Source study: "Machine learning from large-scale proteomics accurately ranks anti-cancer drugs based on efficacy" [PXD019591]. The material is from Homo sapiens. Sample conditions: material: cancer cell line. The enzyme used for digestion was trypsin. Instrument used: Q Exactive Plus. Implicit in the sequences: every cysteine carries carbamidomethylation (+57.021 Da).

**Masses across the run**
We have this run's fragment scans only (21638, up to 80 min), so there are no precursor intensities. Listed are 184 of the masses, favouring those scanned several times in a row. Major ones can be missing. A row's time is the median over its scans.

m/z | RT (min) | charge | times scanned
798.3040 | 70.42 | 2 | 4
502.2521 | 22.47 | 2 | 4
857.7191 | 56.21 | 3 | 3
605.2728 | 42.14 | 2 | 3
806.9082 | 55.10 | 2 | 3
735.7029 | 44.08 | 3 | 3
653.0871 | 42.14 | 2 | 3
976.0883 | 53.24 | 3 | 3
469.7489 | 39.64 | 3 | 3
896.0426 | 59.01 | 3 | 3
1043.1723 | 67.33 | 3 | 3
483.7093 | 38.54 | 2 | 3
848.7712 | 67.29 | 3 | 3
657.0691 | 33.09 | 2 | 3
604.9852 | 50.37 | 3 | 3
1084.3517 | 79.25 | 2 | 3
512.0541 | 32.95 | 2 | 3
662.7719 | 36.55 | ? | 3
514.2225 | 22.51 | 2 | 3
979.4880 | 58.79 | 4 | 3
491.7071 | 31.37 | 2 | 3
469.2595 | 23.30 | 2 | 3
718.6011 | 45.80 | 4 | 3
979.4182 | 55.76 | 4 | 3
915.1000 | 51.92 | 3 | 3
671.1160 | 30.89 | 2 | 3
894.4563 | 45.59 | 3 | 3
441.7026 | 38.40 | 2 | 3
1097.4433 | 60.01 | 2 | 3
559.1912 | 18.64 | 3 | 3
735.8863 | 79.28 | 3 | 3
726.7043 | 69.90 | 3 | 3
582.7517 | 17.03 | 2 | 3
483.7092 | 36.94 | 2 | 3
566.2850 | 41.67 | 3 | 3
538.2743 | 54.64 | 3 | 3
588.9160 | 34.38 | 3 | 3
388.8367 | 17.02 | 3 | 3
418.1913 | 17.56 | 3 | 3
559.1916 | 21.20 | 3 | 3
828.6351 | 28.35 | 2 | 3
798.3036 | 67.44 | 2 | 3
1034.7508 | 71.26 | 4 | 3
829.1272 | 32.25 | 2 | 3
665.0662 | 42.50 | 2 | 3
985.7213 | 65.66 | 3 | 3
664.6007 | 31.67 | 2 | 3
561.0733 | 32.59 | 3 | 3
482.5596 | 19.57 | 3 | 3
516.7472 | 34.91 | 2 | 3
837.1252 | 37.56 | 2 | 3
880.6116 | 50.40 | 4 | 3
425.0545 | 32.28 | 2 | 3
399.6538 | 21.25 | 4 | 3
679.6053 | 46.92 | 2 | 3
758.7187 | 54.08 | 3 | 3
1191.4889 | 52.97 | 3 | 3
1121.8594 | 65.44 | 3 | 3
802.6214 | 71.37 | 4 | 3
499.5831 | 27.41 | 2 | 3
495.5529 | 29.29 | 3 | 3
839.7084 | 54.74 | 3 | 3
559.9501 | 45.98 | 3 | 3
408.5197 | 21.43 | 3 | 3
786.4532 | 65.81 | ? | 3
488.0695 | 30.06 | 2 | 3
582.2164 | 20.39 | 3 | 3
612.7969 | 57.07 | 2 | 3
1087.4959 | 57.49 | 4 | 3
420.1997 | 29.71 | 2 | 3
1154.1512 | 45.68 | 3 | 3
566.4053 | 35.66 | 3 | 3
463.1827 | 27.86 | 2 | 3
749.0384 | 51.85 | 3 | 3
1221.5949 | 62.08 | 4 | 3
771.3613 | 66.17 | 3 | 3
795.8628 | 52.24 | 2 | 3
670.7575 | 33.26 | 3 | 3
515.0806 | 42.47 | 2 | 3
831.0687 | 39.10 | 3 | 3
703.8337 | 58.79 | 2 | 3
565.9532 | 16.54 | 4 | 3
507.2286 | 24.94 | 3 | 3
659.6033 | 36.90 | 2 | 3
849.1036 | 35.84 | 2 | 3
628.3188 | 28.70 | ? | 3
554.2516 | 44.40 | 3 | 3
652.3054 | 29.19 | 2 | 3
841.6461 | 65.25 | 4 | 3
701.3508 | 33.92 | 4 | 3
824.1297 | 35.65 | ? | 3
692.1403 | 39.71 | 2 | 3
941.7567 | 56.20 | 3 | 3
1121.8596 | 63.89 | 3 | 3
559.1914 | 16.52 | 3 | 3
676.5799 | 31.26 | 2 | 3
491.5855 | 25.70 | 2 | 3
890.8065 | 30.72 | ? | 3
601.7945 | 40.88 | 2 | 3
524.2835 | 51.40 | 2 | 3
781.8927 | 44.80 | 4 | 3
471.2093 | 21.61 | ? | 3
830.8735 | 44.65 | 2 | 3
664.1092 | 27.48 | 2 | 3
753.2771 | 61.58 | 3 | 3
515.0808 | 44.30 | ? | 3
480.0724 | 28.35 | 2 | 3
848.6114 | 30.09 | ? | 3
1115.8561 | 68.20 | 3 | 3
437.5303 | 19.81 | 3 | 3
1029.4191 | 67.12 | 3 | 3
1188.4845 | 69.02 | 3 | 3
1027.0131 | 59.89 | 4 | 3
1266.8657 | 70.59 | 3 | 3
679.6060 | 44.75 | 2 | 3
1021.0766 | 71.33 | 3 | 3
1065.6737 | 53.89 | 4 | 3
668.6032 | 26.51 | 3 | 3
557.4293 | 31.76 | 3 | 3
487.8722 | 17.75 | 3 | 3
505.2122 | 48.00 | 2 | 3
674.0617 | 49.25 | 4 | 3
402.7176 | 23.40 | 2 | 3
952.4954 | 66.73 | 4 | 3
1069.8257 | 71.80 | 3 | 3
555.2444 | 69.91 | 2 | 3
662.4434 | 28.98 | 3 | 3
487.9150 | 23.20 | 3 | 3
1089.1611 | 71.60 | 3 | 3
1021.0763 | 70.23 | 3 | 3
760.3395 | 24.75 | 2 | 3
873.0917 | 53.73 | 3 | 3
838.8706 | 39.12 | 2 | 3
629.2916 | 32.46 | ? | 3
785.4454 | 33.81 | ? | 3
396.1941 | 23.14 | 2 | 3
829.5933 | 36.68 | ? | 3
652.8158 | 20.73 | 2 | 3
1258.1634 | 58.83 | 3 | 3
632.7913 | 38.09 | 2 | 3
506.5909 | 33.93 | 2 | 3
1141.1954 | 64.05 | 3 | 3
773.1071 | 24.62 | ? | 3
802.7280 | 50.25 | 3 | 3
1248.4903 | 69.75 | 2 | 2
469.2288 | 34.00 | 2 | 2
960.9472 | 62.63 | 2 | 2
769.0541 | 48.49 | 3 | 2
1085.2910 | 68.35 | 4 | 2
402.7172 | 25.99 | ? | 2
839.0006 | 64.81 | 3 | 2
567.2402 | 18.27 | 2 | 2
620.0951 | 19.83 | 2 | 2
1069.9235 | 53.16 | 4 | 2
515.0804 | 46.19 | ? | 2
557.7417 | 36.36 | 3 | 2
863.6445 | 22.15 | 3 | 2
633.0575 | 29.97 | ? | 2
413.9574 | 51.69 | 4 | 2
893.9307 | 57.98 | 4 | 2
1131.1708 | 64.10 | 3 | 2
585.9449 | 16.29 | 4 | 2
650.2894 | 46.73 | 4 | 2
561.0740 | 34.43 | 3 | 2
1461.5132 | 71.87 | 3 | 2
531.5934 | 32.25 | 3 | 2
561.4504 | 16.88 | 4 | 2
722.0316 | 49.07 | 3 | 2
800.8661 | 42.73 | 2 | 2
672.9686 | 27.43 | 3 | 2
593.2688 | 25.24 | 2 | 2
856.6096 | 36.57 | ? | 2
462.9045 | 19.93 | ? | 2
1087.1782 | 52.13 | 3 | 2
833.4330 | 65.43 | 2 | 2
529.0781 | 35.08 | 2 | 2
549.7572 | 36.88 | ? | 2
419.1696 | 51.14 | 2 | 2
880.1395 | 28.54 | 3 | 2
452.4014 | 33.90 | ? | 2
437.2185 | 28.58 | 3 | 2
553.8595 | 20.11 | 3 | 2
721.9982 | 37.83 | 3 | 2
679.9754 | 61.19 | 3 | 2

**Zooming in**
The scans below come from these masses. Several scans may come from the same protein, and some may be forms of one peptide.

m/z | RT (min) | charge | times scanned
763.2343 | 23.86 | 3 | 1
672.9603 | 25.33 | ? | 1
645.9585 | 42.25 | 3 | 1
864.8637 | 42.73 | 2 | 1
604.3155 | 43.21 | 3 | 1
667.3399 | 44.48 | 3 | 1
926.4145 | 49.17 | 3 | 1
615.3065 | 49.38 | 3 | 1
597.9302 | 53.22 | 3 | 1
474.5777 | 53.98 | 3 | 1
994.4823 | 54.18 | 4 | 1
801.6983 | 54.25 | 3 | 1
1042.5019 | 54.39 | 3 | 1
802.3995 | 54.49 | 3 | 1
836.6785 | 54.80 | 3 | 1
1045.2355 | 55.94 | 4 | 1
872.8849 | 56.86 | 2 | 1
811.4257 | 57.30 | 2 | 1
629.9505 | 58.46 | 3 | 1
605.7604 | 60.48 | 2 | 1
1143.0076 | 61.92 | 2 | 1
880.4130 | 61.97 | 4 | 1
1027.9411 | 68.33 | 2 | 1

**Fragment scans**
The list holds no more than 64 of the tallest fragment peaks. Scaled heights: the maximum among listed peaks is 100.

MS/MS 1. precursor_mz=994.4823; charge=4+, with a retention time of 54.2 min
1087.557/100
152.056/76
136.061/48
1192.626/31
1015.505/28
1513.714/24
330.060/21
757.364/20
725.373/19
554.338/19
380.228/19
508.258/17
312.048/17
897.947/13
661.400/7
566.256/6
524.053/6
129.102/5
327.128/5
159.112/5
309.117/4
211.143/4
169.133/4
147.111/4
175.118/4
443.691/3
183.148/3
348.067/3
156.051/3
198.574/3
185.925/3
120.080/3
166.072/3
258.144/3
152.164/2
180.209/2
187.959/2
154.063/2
Identified fragments:
1087.557 → y22++
1192.626 → y24++
1015.505 → y9
1513.714 → y15
757.364 → y15++
725.373 → y22+++
554.338 → y5
380.228 → int(PPGK)
508.258 → y9++
897.947 → y18++
129.102 → y1-H2O
327.128 → b4-H3PO4
211.143 → int(PL)
147.111 → y1
183.148 → int(PL-CO)
120.080 → imm(F)
258.144 → int(ASV)
Hits:
1. EGGT(+79.97)ASVATGPDSPSPVPLPPGKPALPGADGTPFGCPPGRK isolated at M+1 (unlikely, 30%)
2. DPNYLNLFIIVMENRNLHS(+79.97)PEYLEMALPLFCK isolated at M+1 (unlikely, 10%)

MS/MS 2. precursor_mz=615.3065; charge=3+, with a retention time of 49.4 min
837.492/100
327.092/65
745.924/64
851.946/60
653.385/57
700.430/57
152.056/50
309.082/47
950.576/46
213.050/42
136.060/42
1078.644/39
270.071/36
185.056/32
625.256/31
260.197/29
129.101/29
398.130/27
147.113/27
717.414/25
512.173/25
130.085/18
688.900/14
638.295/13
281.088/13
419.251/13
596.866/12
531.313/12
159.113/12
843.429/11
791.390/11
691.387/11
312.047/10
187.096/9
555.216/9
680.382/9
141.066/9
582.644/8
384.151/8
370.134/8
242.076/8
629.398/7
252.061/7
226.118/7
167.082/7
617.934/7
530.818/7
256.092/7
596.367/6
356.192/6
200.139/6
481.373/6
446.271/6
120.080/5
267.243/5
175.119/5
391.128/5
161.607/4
Identified fragments:
837.492 → y7
745.924 → y14++
653.385 → y11++
700.430 → y6
950.576 → y8
1078.644 → y9
260.197 → y2
129.101 → y1-H2O
147.113 → y1
717.414 → y13++
130.085 → y1-NH3
688.900 → y12++
419.251 → y7++
531.313 → y9-NH3++
555.216 → b7-H3PO4
141.066 → b2-H3PO4
582.644 → precursor-H3PO4+++
370.134 → b5-H3PO4
629.398 → y5
256.092 → b3-H3PO4
596.367 → y10++
356.192 → int(NIQ)
Hits:
1. AS(+79.97)DGGANIQLHAQQLLK (confident, 99%)

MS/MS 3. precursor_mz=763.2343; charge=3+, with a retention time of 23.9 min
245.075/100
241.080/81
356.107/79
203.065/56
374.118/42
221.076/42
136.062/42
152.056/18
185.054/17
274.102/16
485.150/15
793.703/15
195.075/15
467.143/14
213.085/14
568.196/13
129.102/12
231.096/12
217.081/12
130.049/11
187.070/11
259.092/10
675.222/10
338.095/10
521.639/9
Identified fragments:
245.075 → int(ED)
241.080 → b2-H2O
356.107 → b3-H2O
203.065 → y2-H2O
374.118 → b3
221.076 → y2
274.102 → y3-H2O
485.150 → b4-H2O
231.096 → a2
217.081 → int(ED-CO)
187.070 → int(AD)
259.092 → b2
Hits:
1. EEDEENDNDNES(+79.97)DHDEADS (possible, 45%)
2. EEDEENDNDNESDHDEADS(+79.97) (unlikely, 10%)
Same sequence; the site is what is uncertain.

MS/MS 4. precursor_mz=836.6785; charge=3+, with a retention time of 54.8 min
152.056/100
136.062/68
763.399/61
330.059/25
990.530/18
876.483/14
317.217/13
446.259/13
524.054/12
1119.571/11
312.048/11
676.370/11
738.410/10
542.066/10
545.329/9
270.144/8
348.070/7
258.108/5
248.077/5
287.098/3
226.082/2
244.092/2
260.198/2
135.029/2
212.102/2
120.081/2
Identified fragments:
763.399 → y7
990.530 → y9
876.483 → y8
317.217 → y3
446.259 → y4
1119.571 → y10
676.370 → y6
545.329 → y5
270.144 → b3-H2O
260.198 → y2
Hits:
1. SSLSNCNSDS(+79.97)EQENISMVEGLK (unlikely, 20%)
2. S(+79.97)SLSNCNSDSEQENISMVEGLK (unlikely, 20%)
3. SSLSNCNS(+79.97)DSEQENISMVEGLK (unlikely, 20%)
4. SS(+79.97)LSNCNSDSEQENISMVEGLK (unlikely, 20%)
Same sequence; the site is what is uncertain.

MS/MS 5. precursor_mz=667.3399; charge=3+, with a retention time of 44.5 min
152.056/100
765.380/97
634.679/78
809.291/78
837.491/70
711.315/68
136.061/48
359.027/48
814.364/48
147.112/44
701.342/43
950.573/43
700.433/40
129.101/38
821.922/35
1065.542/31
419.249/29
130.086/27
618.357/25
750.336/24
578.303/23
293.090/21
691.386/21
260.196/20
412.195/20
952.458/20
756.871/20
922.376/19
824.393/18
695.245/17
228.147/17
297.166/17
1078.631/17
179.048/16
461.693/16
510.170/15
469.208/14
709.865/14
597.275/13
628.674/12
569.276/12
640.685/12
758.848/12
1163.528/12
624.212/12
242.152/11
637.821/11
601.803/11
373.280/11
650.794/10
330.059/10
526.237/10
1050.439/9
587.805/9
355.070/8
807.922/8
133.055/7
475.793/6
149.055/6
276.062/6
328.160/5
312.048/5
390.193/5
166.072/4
Compared with scan 2, the neutral mass is about 156.10 Da heavier. Shared peaks include that scan's y1, y2, y6, y7, y7++, y8 and y9.
Identified fragments:
765.380 → b15-H3PO4++
634.679 → precursor-H3PO4+++
809.291 → b8
837.491 → y7
711.315 → b8-H3PO4
814.364 → b15++
147.112 → y1
701.342 → b14-H3PO4++
950.573 → y8
700.433 → y6
129.101 → y1-H2O
821.922 → b16-H3PO4++
1065.542 → b11-H3PO4
419.249 → y7++
130.086 → y1-NH3
750.336 → b14++
260.196 → y2
412.195 → b4-H3PO4
952.458 → b10-H3PO4
922.376 → b9
824.393 → b9-H3PO4
695.245 → b7
228.147 → b2
297.166 → b3-H3PO4
1078.631 → y9
461.693 → b9++
510.170 → b4
469.208 → b5-H3PO4
597.275 → b7-H3PO4
1163.528 → b11
624.212 → b6
242.152 → int(IQ)
601.803 → b12-H3PO4++
373.280 → y3
650.794 → b12++
526.237 → b6-H3PO4
1050.439 → b10
475.793 → y8++
328.160 → int(AQQ)
Hits:
1. RAS(+79.97)DGGANIQLHAQQLLK (confident, 99%)

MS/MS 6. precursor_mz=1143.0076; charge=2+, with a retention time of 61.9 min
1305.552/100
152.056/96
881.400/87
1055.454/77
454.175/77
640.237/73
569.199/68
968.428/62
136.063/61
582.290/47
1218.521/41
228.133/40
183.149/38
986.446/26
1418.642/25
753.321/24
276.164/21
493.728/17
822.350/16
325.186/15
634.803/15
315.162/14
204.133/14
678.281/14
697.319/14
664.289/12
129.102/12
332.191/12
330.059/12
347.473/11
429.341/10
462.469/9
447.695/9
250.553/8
Identified fragments:
1305.552 → y12
881.400 → y8
1055.454 → y10
454.175 → int(PIY(+79.97))
640.237 → int(PIY(+79.97)DA)
569.199 → int(PIY(+79.97)D)
968.428 → y9
582.290 → y5
1218.521 → y11
228.133 → b2
1418.642 → y13
753.321 → int(PIY(+79.97)DAL)
325.186 → b3
315.162 → y3-NH3
204.133 → y2
697.319 → y6
129.102 → y1-H2O
332.191 → y3
Hits:
1. INPIY(+79.97)DALSYSSPSDSYQGK (confident, 99%)

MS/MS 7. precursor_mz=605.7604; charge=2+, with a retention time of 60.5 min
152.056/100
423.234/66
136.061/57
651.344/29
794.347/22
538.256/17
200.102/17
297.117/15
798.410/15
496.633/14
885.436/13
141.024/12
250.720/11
Identified fragments:
423.234 → y3
651.344 → y5
538.256 → y4
798.410 → y6
885.436 → y7
Hits:
1. GS(+79.97)TSFLDTRF (likely, 75%)
2. GST(+79.97)SFLDTRF (unlikely, 20%)
Same sequence; the site is what is uncertain.

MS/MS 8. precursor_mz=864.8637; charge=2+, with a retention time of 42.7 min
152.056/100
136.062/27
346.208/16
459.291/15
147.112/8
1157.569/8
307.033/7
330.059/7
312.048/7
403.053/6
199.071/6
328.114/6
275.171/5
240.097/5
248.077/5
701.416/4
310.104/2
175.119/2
Identified fragments:
346.208 → y3
459.291 → y4
147.112 → y1
1157.569 → y10-H3PO4
199.071 → b2-H2O
328.114 → b3-H2O
275.171 → y2
701.416 → y6
Hits:
1. ESEQES(+79.97)EEEILAQK (possible, 60%)
2. ES(+79.97)EQESEEEILAQK (unlikely, 25%)
Same sequence; the site is what is uncertain.

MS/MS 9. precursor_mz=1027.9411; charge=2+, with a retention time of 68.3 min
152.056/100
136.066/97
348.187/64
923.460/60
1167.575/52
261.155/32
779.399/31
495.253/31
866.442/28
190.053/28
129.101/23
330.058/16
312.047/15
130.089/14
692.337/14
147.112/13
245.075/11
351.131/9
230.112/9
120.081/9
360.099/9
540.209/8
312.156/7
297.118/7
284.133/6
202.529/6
Identified fragments:
348.187 → y4
923.460 → y11
1167.575 → y13
261.155 → y3
779.399 → y9
495.253 → y5
866.442 → y10
129.101 → y1-H2O
692.337 → y15-H3PO4++
147.112 → y1
245.075 → int(DE)
120.081 → imm(F)
312.156 → b3-H2O
Hits:
1. LTDEDFS(+79.97)PFGSGGGLFSGGK (probable, 85%)

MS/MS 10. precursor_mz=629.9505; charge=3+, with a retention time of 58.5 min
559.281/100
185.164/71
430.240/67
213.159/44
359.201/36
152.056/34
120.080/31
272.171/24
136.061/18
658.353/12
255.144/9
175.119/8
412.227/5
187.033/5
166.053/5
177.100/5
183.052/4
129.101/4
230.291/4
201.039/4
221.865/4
Identified fragments:
559.281 → y5
185.164 → a2
430.240 → y4
213.159 → b2
359.201 → y3
120.080 → imm(F)
272.171 → y2
658.353 → y6
255.144 → y2-NH3
175.119 → y1
412.227 → y4-H2O
Hits:
1. VLLGFSSDES(+79.97)DVEASPR (possible, 55%)
2. VLLGFS(+79.97)SDESDVEASPR (unlikely, 15%)
3. VLLGFSS(+79.97)DESDVEASPR (unlikely, 15%)
Same sequence; the site is what is uncertain.

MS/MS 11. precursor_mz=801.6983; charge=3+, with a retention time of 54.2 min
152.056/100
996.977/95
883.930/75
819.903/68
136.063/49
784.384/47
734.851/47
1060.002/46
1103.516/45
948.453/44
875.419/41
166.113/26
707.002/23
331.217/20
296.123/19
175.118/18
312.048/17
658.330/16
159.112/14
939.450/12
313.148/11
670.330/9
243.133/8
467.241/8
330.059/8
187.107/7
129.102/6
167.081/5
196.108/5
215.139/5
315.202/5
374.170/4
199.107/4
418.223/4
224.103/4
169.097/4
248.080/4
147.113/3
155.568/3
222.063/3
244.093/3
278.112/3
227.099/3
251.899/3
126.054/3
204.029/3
Identified fragments:
996.977 → y17++
883.930 → y15++
819.903 → y14++
784.384 → y13++
734.851 → y12++
1060.002 → y19-H3PO4++
1103.516 → y20-H3PO4++
948.453 → y16++
875.419 → y15-NH3++
166.113 → y2++
331.217 → y2
175.118 → y1
159.112 → a2
939.450 → y16-H2O++
313.148 → b4-H3PO4
670.330 → y11++
187.107 → b2
199.107 → int(PE-CO)
169.097 → b2-H2O
244.093 → int(EN)
227.099 → int(PE)
Hits:
1. VSGS(+79.97)PEQAVEENLSSYSLDRR (confident, 99%)

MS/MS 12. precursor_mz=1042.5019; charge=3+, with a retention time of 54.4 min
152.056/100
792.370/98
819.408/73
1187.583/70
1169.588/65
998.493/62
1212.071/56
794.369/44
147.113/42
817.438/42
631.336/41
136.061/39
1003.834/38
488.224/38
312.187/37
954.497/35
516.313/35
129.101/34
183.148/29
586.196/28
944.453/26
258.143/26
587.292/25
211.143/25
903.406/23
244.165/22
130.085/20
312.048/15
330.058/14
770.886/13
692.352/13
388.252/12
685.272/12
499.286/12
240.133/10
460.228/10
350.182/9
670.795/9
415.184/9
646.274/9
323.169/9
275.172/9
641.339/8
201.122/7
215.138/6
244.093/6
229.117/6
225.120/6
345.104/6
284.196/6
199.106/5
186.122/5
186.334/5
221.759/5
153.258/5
Identified fragments:
1169.588 → y10
147.113 → y1
817.438 → y7
631.336 → y5
954.497 → y8
516.313 → y4
129.101 → y1-H2O
586.196 → b5-NH3
258.143 → y2-NH3
130.085 → y1-NH3
770.886 → y14++
388.252 → y3
685.272 → b6-NH3
499.286 → y4-NH3
670.795 → b12-H2O++
415.184 → int(GDEI)
275.172 → y2
Hits:
1. QGS(+79.97)LHVGDEILEINGTNVTNHSVDQLQK (probable, 90%)

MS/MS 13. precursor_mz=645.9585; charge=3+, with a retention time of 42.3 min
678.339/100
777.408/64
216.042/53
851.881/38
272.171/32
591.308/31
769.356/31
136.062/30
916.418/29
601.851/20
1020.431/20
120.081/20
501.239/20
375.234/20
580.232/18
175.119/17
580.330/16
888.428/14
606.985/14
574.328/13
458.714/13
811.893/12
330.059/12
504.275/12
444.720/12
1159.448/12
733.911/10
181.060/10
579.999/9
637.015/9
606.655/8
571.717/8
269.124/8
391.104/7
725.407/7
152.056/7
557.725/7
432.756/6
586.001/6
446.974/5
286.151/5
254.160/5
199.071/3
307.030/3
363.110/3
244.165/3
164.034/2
Identified fragments:
678.339 → y6
777.408 → y7
216.042 → imm(Y(ph))
851.881 → y14-H2O++
591.308 → y5
769.356 → b7
916.418 → b8
1020.431 → y8
120.081 → imm(F)
501.239 → b4
375.234 → y3
580.232 → b9++
175.119 → y1
888.428 → a8
458.714 → b8++
504.275 → y4
1159.448 → b9
571.717 → b9-NH3++
269.124 → int(PGN)
391.104 → int(FY(+79.97))
286.151 → int(ER)
254.160 → int(RP)
199.071 → b2-NH3
363.110 → int(FY(+79.97)-CO)
Hits:
1. SQERPGNFY(+79.97)VSSESIR (confident, 99%)

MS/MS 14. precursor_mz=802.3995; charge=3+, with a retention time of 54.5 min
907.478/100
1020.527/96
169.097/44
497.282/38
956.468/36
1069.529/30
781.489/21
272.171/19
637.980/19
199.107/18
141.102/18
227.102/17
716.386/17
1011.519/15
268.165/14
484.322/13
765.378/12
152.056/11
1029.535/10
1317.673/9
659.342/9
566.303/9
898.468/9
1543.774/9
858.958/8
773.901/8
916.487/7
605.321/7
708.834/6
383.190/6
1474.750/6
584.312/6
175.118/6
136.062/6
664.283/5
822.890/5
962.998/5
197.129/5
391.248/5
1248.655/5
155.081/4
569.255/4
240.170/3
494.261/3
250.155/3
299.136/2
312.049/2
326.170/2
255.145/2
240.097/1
Identified fragments:
907.478 → y17-H3PO4++
1020.527 → y19-H3PO4++
169.097 → b2
497.282 → y4
956.468 → y17++
272.171 → y2
199.107 → int(PE-CO)
141.102 → a2
227.102 → int(PE)
716.386 → y13-H3PO4++
268.165 → b3
765.378 → y13++
566.303 → y5-H3PO4
858.958 → y16-H3PO4++
773.901 → y14-H3PO4++
708.834 → y12++
383.190 → int(PGLD)
175.118 → y1
664.283 → y5
822.890 → y14++
197.129 → int(PV)
155.081 → int(PG)
240.170 → a3
494.261 → b5
250.155 → b3-H2O
326.170 → int(VPE)
255.145 → y2-NH3
Hits:
1. APVPEPGLDLSLSPRPDS(+79.97)PQPR (probable, 85%)
2. APVPEPGLDLSLS(+79.97)PRPDSPQPR (unlikely, 10%)
Same sequence; the site is what is uncertain.

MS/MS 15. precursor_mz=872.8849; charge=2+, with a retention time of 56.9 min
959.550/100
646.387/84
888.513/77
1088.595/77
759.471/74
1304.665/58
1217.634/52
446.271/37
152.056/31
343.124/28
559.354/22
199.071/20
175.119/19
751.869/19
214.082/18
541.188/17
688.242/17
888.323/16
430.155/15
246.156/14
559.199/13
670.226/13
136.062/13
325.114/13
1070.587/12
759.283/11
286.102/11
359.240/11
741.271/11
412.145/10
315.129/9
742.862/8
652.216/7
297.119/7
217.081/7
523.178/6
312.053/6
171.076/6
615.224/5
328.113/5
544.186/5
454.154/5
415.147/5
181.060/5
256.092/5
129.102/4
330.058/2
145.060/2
Identified fragments:
959.550 → y9
646.387 → y6
888.513 → y8
1088.595 → y10
759.471 → y7
1304.665 → y12
1217.634 → y11
446.271 → y4
343.124 → b4-H3PO4
559.354 → y5
199.071 → int(ES-H2O)
175.119 → y1
751.869 → y14-H3PO4++
214.082 → b3-H3PO4
688.242 → b7-H3PO4
888.323 → b9-H3PO4
430.155 → b5-H3PO4
246.156 → y2
559.199 → b6-H3PO4
1070.587 → y10-H2O
759.283 → b8-H3PO4
359.240 → y3
217.081 → int(ES)
145.060 → b2
Hits:
1. SGS(+79.97)ESEEAELSLSLAR (probable, 95%)
2. S(+79.97)GSESEEAELSLSLAR (unlikely, 5%)
Same sequence; the site is what is uncertain.

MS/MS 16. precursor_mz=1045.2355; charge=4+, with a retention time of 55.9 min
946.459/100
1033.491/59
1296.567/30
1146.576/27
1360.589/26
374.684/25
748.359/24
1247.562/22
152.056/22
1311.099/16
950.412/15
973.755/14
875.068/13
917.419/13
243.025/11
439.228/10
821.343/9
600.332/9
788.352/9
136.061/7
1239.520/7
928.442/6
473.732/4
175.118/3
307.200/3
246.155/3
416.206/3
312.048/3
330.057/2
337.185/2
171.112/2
Identified fragments:
946.459 → y8
1033.491 → y9
1296.567 → b24++
1146.576 → y10
1360.589 → b25++
374.684 → y6++
748.359 → y6
1247.562 → b24-H3PO4++
973.755 → b27+++
439.228 → y3
928.442 → y8-H2O
473.732 → y8++
175.118 → y1
416.206 → y7-H2O++
Hits:
1. (-17.03)-QLSADSAEAHSAHQQPPHYTTS(+79.97)ALQQALLSPTPPDYTR (unlikely, 15%)
2. (-17.03)-QLSADSAEAHS(+79.97)AHQQPPHYTTSALQQALLSPTPPDYTR (unlikely, 10%)
3. (-17.03)-QLSADS(+79.97)AEAHSAHQQPPHYTTSALQQALLSPTPPDYTR (unlikely, 10%)
4. (-17.03)-QLSADSAEAHSAHQQPPHYT(+79.97)TSALQQALLSPTPPDYTR (unlikely, 5%)
Same sequence; the site is what is uncertain.

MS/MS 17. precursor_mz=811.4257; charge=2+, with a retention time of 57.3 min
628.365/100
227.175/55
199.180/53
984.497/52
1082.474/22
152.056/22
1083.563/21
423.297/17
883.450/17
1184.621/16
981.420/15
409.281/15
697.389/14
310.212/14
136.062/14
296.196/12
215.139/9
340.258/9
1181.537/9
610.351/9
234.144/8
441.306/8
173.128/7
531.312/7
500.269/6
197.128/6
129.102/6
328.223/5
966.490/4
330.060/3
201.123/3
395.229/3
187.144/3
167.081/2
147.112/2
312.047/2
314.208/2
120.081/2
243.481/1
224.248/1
Identified fragments:
1083.563 → y9-H3PO4
423.297 → b4-H2O
310.212 → b3-H2O
215.139 → b2
1181.537 → y9
441.306 → b4
197.128 → b2-H2O
129.102 → y1-H2O
328.223 → b3
187.144 → a2
147.112 → y1
120.081 → imm(F)
Hits:
1. TLILS(+79.97)S(+79.97)GFRLVKK (possible, 55%)

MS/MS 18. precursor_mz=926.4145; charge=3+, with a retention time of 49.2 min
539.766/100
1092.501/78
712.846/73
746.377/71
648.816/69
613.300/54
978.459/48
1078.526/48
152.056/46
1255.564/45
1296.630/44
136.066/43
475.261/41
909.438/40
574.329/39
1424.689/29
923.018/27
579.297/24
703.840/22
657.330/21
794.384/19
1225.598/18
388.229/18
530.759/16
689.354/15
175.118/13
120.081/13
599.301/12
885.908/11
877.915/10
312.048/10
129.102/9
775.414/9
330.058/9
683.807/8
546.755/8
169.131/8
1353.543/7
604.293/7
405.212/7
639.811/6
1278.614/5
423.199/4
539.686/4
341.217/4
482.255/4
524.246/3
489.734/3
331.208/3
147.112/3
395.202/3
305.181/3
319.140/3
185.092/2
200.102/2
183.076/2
Identified fragments:
539.766 → b10++
1092.501 → y11-H2O
712.846 → b13++
746.377 → y8
648.816 → b12++
613.300 → b11++
978.459 → y10-H2O
1078.526 → b10
1296.630 → b12
475.261 → y5
909.438 → y9
574.329 → y6
1424.689 → b13
579.297 → b5
703.840 → b13-H2O++
1225.598 → b11
388.229 → y4
530.759 → b10-H2O++
689.354 → y7
175.118 → y1
120.081 → imm(F)
775.414 → b7
546.755 → y11-H2O++
1353.543 → y12
604.293 → b11-H2O++
639.811 → b12-H2O++
1278.614 → b12-H2O
423.199 → b4
482.255 → b9++
489.734 → y10-H2O++
331.208 → y3
395.202 → a4
200.102 → int(AQ)
Hits:
1. N(+0.98)GLHRPVSTDFAQY(+79.97)NSYGDVSGGVR (probable, 90%)

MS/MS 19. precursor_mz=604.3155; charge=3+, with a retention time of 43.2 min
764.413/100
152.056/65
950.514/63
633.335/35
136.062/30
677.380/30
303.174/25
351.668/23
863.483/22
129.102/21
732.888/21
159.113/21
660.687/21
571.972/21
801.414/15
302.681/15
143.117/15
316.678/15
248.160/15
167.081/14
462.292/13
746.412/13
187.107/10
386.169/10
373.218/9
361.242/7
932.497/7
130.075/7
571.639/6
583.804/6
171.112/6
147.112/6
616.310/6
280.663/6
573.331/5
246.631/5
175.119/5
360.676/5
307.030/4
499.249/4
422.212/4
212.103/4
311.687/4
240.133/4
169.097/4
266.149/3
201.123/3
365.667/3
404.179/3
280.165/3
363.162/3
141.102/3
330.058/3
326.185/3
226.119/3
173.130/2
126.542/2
Identified fragments:
764.413 → y7
950.514 → y9
677.380 → y6
863.483 → y8
129.102 → y1-H2O
248.160 → y2
462.292 → y4
746.412 → y7-H2O
361.242 → y3
932.497 → y9-H2O
147.112 → y1
422.212 → b7-H2O++
240.133 → b2-NH3
365.667 → b6-H2O++
404.179 → int(SSQT)
Hits:
1. QKNS(+79.97)PLLSVSSQTITK (confident, 98%)

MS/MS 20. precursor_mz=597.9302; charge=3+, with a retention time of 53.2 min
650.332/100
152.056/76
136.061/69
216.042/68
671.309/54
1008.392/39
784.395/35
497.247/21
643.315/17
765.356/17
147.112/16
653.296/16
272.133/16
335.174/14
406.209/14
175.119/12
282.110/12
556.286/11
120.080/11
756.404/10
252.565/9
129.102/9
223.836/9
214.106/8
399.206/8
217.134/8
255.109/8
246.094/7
Identified fragments:
650.332 → y6
216.042 → imm(Y(ph))
671.309 → b6
1008.392 → y8
784.395 → b7
497.247 → b4
643.315 → a6
765.356 → y7
147.112 → y1
653.296 → b6-H2O
272.133 → b2
335.174 → y3
406.209 → y4
120.080 → imm(F)
129.102 → y1-H2O
255.109 → b2-NH3
Hits:
1. DRPQSSIY(+79.97)DPFAGMK (confident, 99%)

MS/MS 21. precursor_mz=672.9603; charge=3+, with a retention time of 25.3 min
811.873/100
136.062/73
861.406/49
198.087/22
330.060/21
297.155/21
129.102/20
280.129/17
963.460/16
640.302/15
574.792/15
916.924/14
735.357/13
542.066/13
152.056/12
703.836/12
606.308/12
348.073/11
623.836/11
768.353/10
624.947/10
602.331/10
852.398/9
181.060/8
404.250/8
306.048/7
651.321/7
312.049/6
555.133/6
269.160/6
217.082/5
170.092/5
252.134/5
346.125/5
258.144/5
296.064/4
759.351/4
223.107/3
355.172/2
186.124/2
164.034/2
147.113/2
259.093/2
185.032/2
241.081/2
Identified fragments:
811.873 → y14++
861.406 → y15++
198.087 → b2-H3PO4
297.155 → b3-H3PO4
129.102 → y1-H2O
963.460 → y8
640.302 → precursor-H3PO4+++
574.792 → y10++
916.924 → y16-NH3++
735.357 → y6
703.836 → y12++
606.308 → y5
768.353 → y13++
852.398 → y15-H2O++
404.250 → y3
217.082 → int(SE)
346.125 → int(SEE)
258.144 → y2-H2O
296.064 → b2
759.351 → y13-H2O++
186.124 → int(GK)
147.113 → y1
259.093 → int(EE)
241.081 → int(EE-H2O)
Hits:
1. S(+79.97)QVSEEEGKEVESDKEK (confident, 99%)

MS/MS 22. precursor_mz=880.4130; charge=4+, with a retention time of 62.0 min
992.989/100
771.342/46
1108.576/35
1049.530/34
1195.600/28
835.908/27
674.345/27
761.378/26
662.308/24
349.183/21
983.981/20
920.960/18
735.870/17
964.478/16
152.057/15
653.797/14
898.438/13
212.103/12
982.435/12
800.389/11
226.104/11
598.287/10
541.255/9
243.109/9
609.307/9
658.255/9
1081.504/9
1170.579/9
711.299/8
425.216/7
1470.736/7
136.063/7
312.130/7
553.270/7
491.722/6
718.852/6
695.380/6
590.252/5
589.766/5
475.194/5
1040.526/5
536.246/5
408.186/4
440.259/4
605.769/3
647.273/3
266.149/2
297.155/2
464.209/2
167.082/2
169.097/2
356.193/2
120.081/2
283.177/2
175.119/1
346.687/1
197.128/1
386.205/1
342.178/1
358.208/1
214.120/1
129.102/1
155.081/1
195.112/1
Identified fragments:
992.989 → y19++
771.342 → b8-H3PO4
1108.576 → y10
1049.530 → y20++
1195.600 → y11
835.908 → y15++
674.345 → y6
761.378 → y7
662.308 → b13-H3PO4++
349.183 → y3
983.981 → y19-H2O++
920.960 → y17++
735.870 → y13++
964.478 → y18++
898.438 → y8
212.103 → int(PN)
982.435 → b10-H3PO4
800.389 → y14++
541.255 → b11-H3PO4++
243.109 → int(NQ)
658.255 → b7-H3PO4
1081.504 → b11-H3PO4
1170.579 → y22++
711.299 → b13++
425.216 → int(PNVN)
1470.736 → y13
312.130 → b3
553.270 → int(PNVNQ)
491.722 → b10-H3PO4++
718.852 → b14-H3PO4++
475.194 → b4
1040.526 → y20-H2O++
647.273 → b12++
464.209 → y4
356.193 → int(NQI)
120.081 → imm(F)
175.119 → y1
386.205 → int(QIGS)
342.178 → int(VNQ)
214.120 → int(NV)
Hits:
1. SSHYGGS(+79.97)LPNVNQIGSGLAEFQSPLHSPLDSSR (confident, 99%)

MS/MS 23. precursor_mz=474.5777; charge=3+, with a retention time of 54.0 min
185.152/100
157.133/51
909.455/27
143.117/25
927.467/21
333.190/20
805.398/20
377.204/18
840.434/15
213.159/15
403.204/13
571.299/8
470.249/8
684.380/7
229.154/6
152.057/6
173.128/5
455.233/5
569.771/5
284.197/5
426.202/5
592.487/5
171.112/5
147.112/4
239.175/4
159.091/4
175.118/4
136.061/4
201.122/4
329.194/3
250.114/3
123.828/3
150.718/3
Identified fragments:
157.133 → a2
143.117 → int(AV-CO)
927.467 → y8-H3PO4
333.190 → y2
377.204 → y6-H3PO4++
840.434 → y7-H3PO4
213.159 → int(VL)
571.299 → y4
470.249 → y3
684.380 → y5
173.128 → int(LS-CO)
569.771 → y9++
284.197 → b3
171.112 → int(AV)
147.112 → y1
159.091 → imm(W)
201.122 → int(LS)
Hits:
1. LAVLSSS(+79.97)LTHWK (probable, 85%)
2. LAVLSS(+79.97)SLTHWK (unlikely, 10%)
Same sequence; the site is what is uncertain.

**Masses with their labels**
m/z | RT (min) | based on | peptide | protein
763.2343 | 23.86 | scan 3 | EEDEENDNDNES(+79.97)DHDEADS (only a guess) | CHRAC1, if the peptide is right
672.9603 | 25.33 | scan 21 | S(+79.97)QVSEEEGKEVESDKEK | EPB41
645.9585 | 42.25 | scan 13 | SQERPGNFY(+79.97)VSSESIR | PIK3AP1
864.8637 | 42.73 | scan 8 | ESEQES(+79.97)EEEILAQK (site uncertain) | HIRIP3
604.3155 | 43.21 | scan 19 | QKNS(+79.97)PLLSVSSQTITK | RNF214
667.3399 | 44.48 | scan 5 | RAS(+79.97)DGGANIQLHAQQLLK | SIK3
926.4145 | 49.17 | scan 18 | N(+0.98)GLHRPVSTDFAQY(+79.97)NSYGDVSGGVR | ABLIM1
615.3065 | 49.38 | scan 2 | AS(+79.97)DGGANIQLHAQQLLK | SIK3
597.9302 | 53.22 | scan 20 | DRPQSSIY(+79.97)DPFAGMK | PIK3AP1
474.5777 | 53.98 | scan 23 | LAVLSSS(+79.97)LTHWK (site uncertain) | LAMTOR1
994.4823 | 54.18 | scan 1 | EGGT(+79.97)ASVATGPDSPSPVPLPPGKPALPGADGTPFGCPPGRK isolated at M+1 (only a guess) | -
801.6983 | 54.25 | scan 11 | VSGS(+79.97)PEQAVEENLSSYSLDRR | TACC3
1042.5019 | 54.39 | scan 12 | QGS(+79.97)LHVGDEILEINGTNVTNHSVDQLQK | MPP1
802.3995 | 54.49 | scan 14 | APVPEPGLDLSLSPRPDS(+79.97)PQPR (site uncertain) | PPP1R35
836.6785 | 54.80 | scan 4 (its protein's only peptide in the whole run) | SSLSNCNSDS(+79.97)EQENISMVEGLK (only a guess) | SHCBP1, if the peptide is right (rests on one peptide)
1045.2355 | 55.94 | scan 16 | (-17.03)-QLSADSAEAHSAHQQPPHYTTS(+79.97)ALQQALLSPTPPDYTR (only a guess) | a variant or close relative of SIK3, if the peptide is right
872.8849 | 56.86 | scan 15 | SGS(+79.97)ESEEAELSLSLAR (site uncertain) | LYSMD2
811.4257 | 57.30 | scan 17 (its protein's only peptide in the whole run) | TLILS(+79.97)S(+79.97)GFRLVKK (uncertain) | DDIT4L, if the peptide is right (rests on one peptide)
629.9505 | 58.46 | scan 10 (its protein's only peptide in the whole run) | VLLGFSSDES(+79.97)DVEASPR (site uncertain) | LEMD3 (rests on one peptide)
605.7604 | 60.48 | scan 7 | GS(+79.97)TSFLDTRF (site uncertain) | TBC1D10C
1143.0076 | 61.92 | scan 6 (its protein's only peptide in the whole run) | INPIY(+79.97)DALSYSSPSDSYQGK | NECTIN2 (rests on one peptide)
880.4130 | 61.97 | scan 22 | SSHYGGS(+79.97)LPNVNQIGSGLAEFQSPLHSPLDSSR | CRTC2
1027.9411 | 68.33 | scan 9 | LTDEDFS(+79.97)PFGSGGGLFSGGK | WASHC2C (or a close relative)

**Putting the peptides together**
- Scans 2 and 5: 2 peptides of Serine/threonine-protein kinase SIK3 (SIK3, Q9Y2K2). These scans cover residues 549-566 of its 1321 residues. Scan 16 may belong here too.
- Scans 13 and 20: 2 peptides of Phosphoinositide 3-kinase adapter protein 1 (PIK3AP1, Q6ZUJ8). These scans cover residues 562-577 and 587-601 of its 805 residues.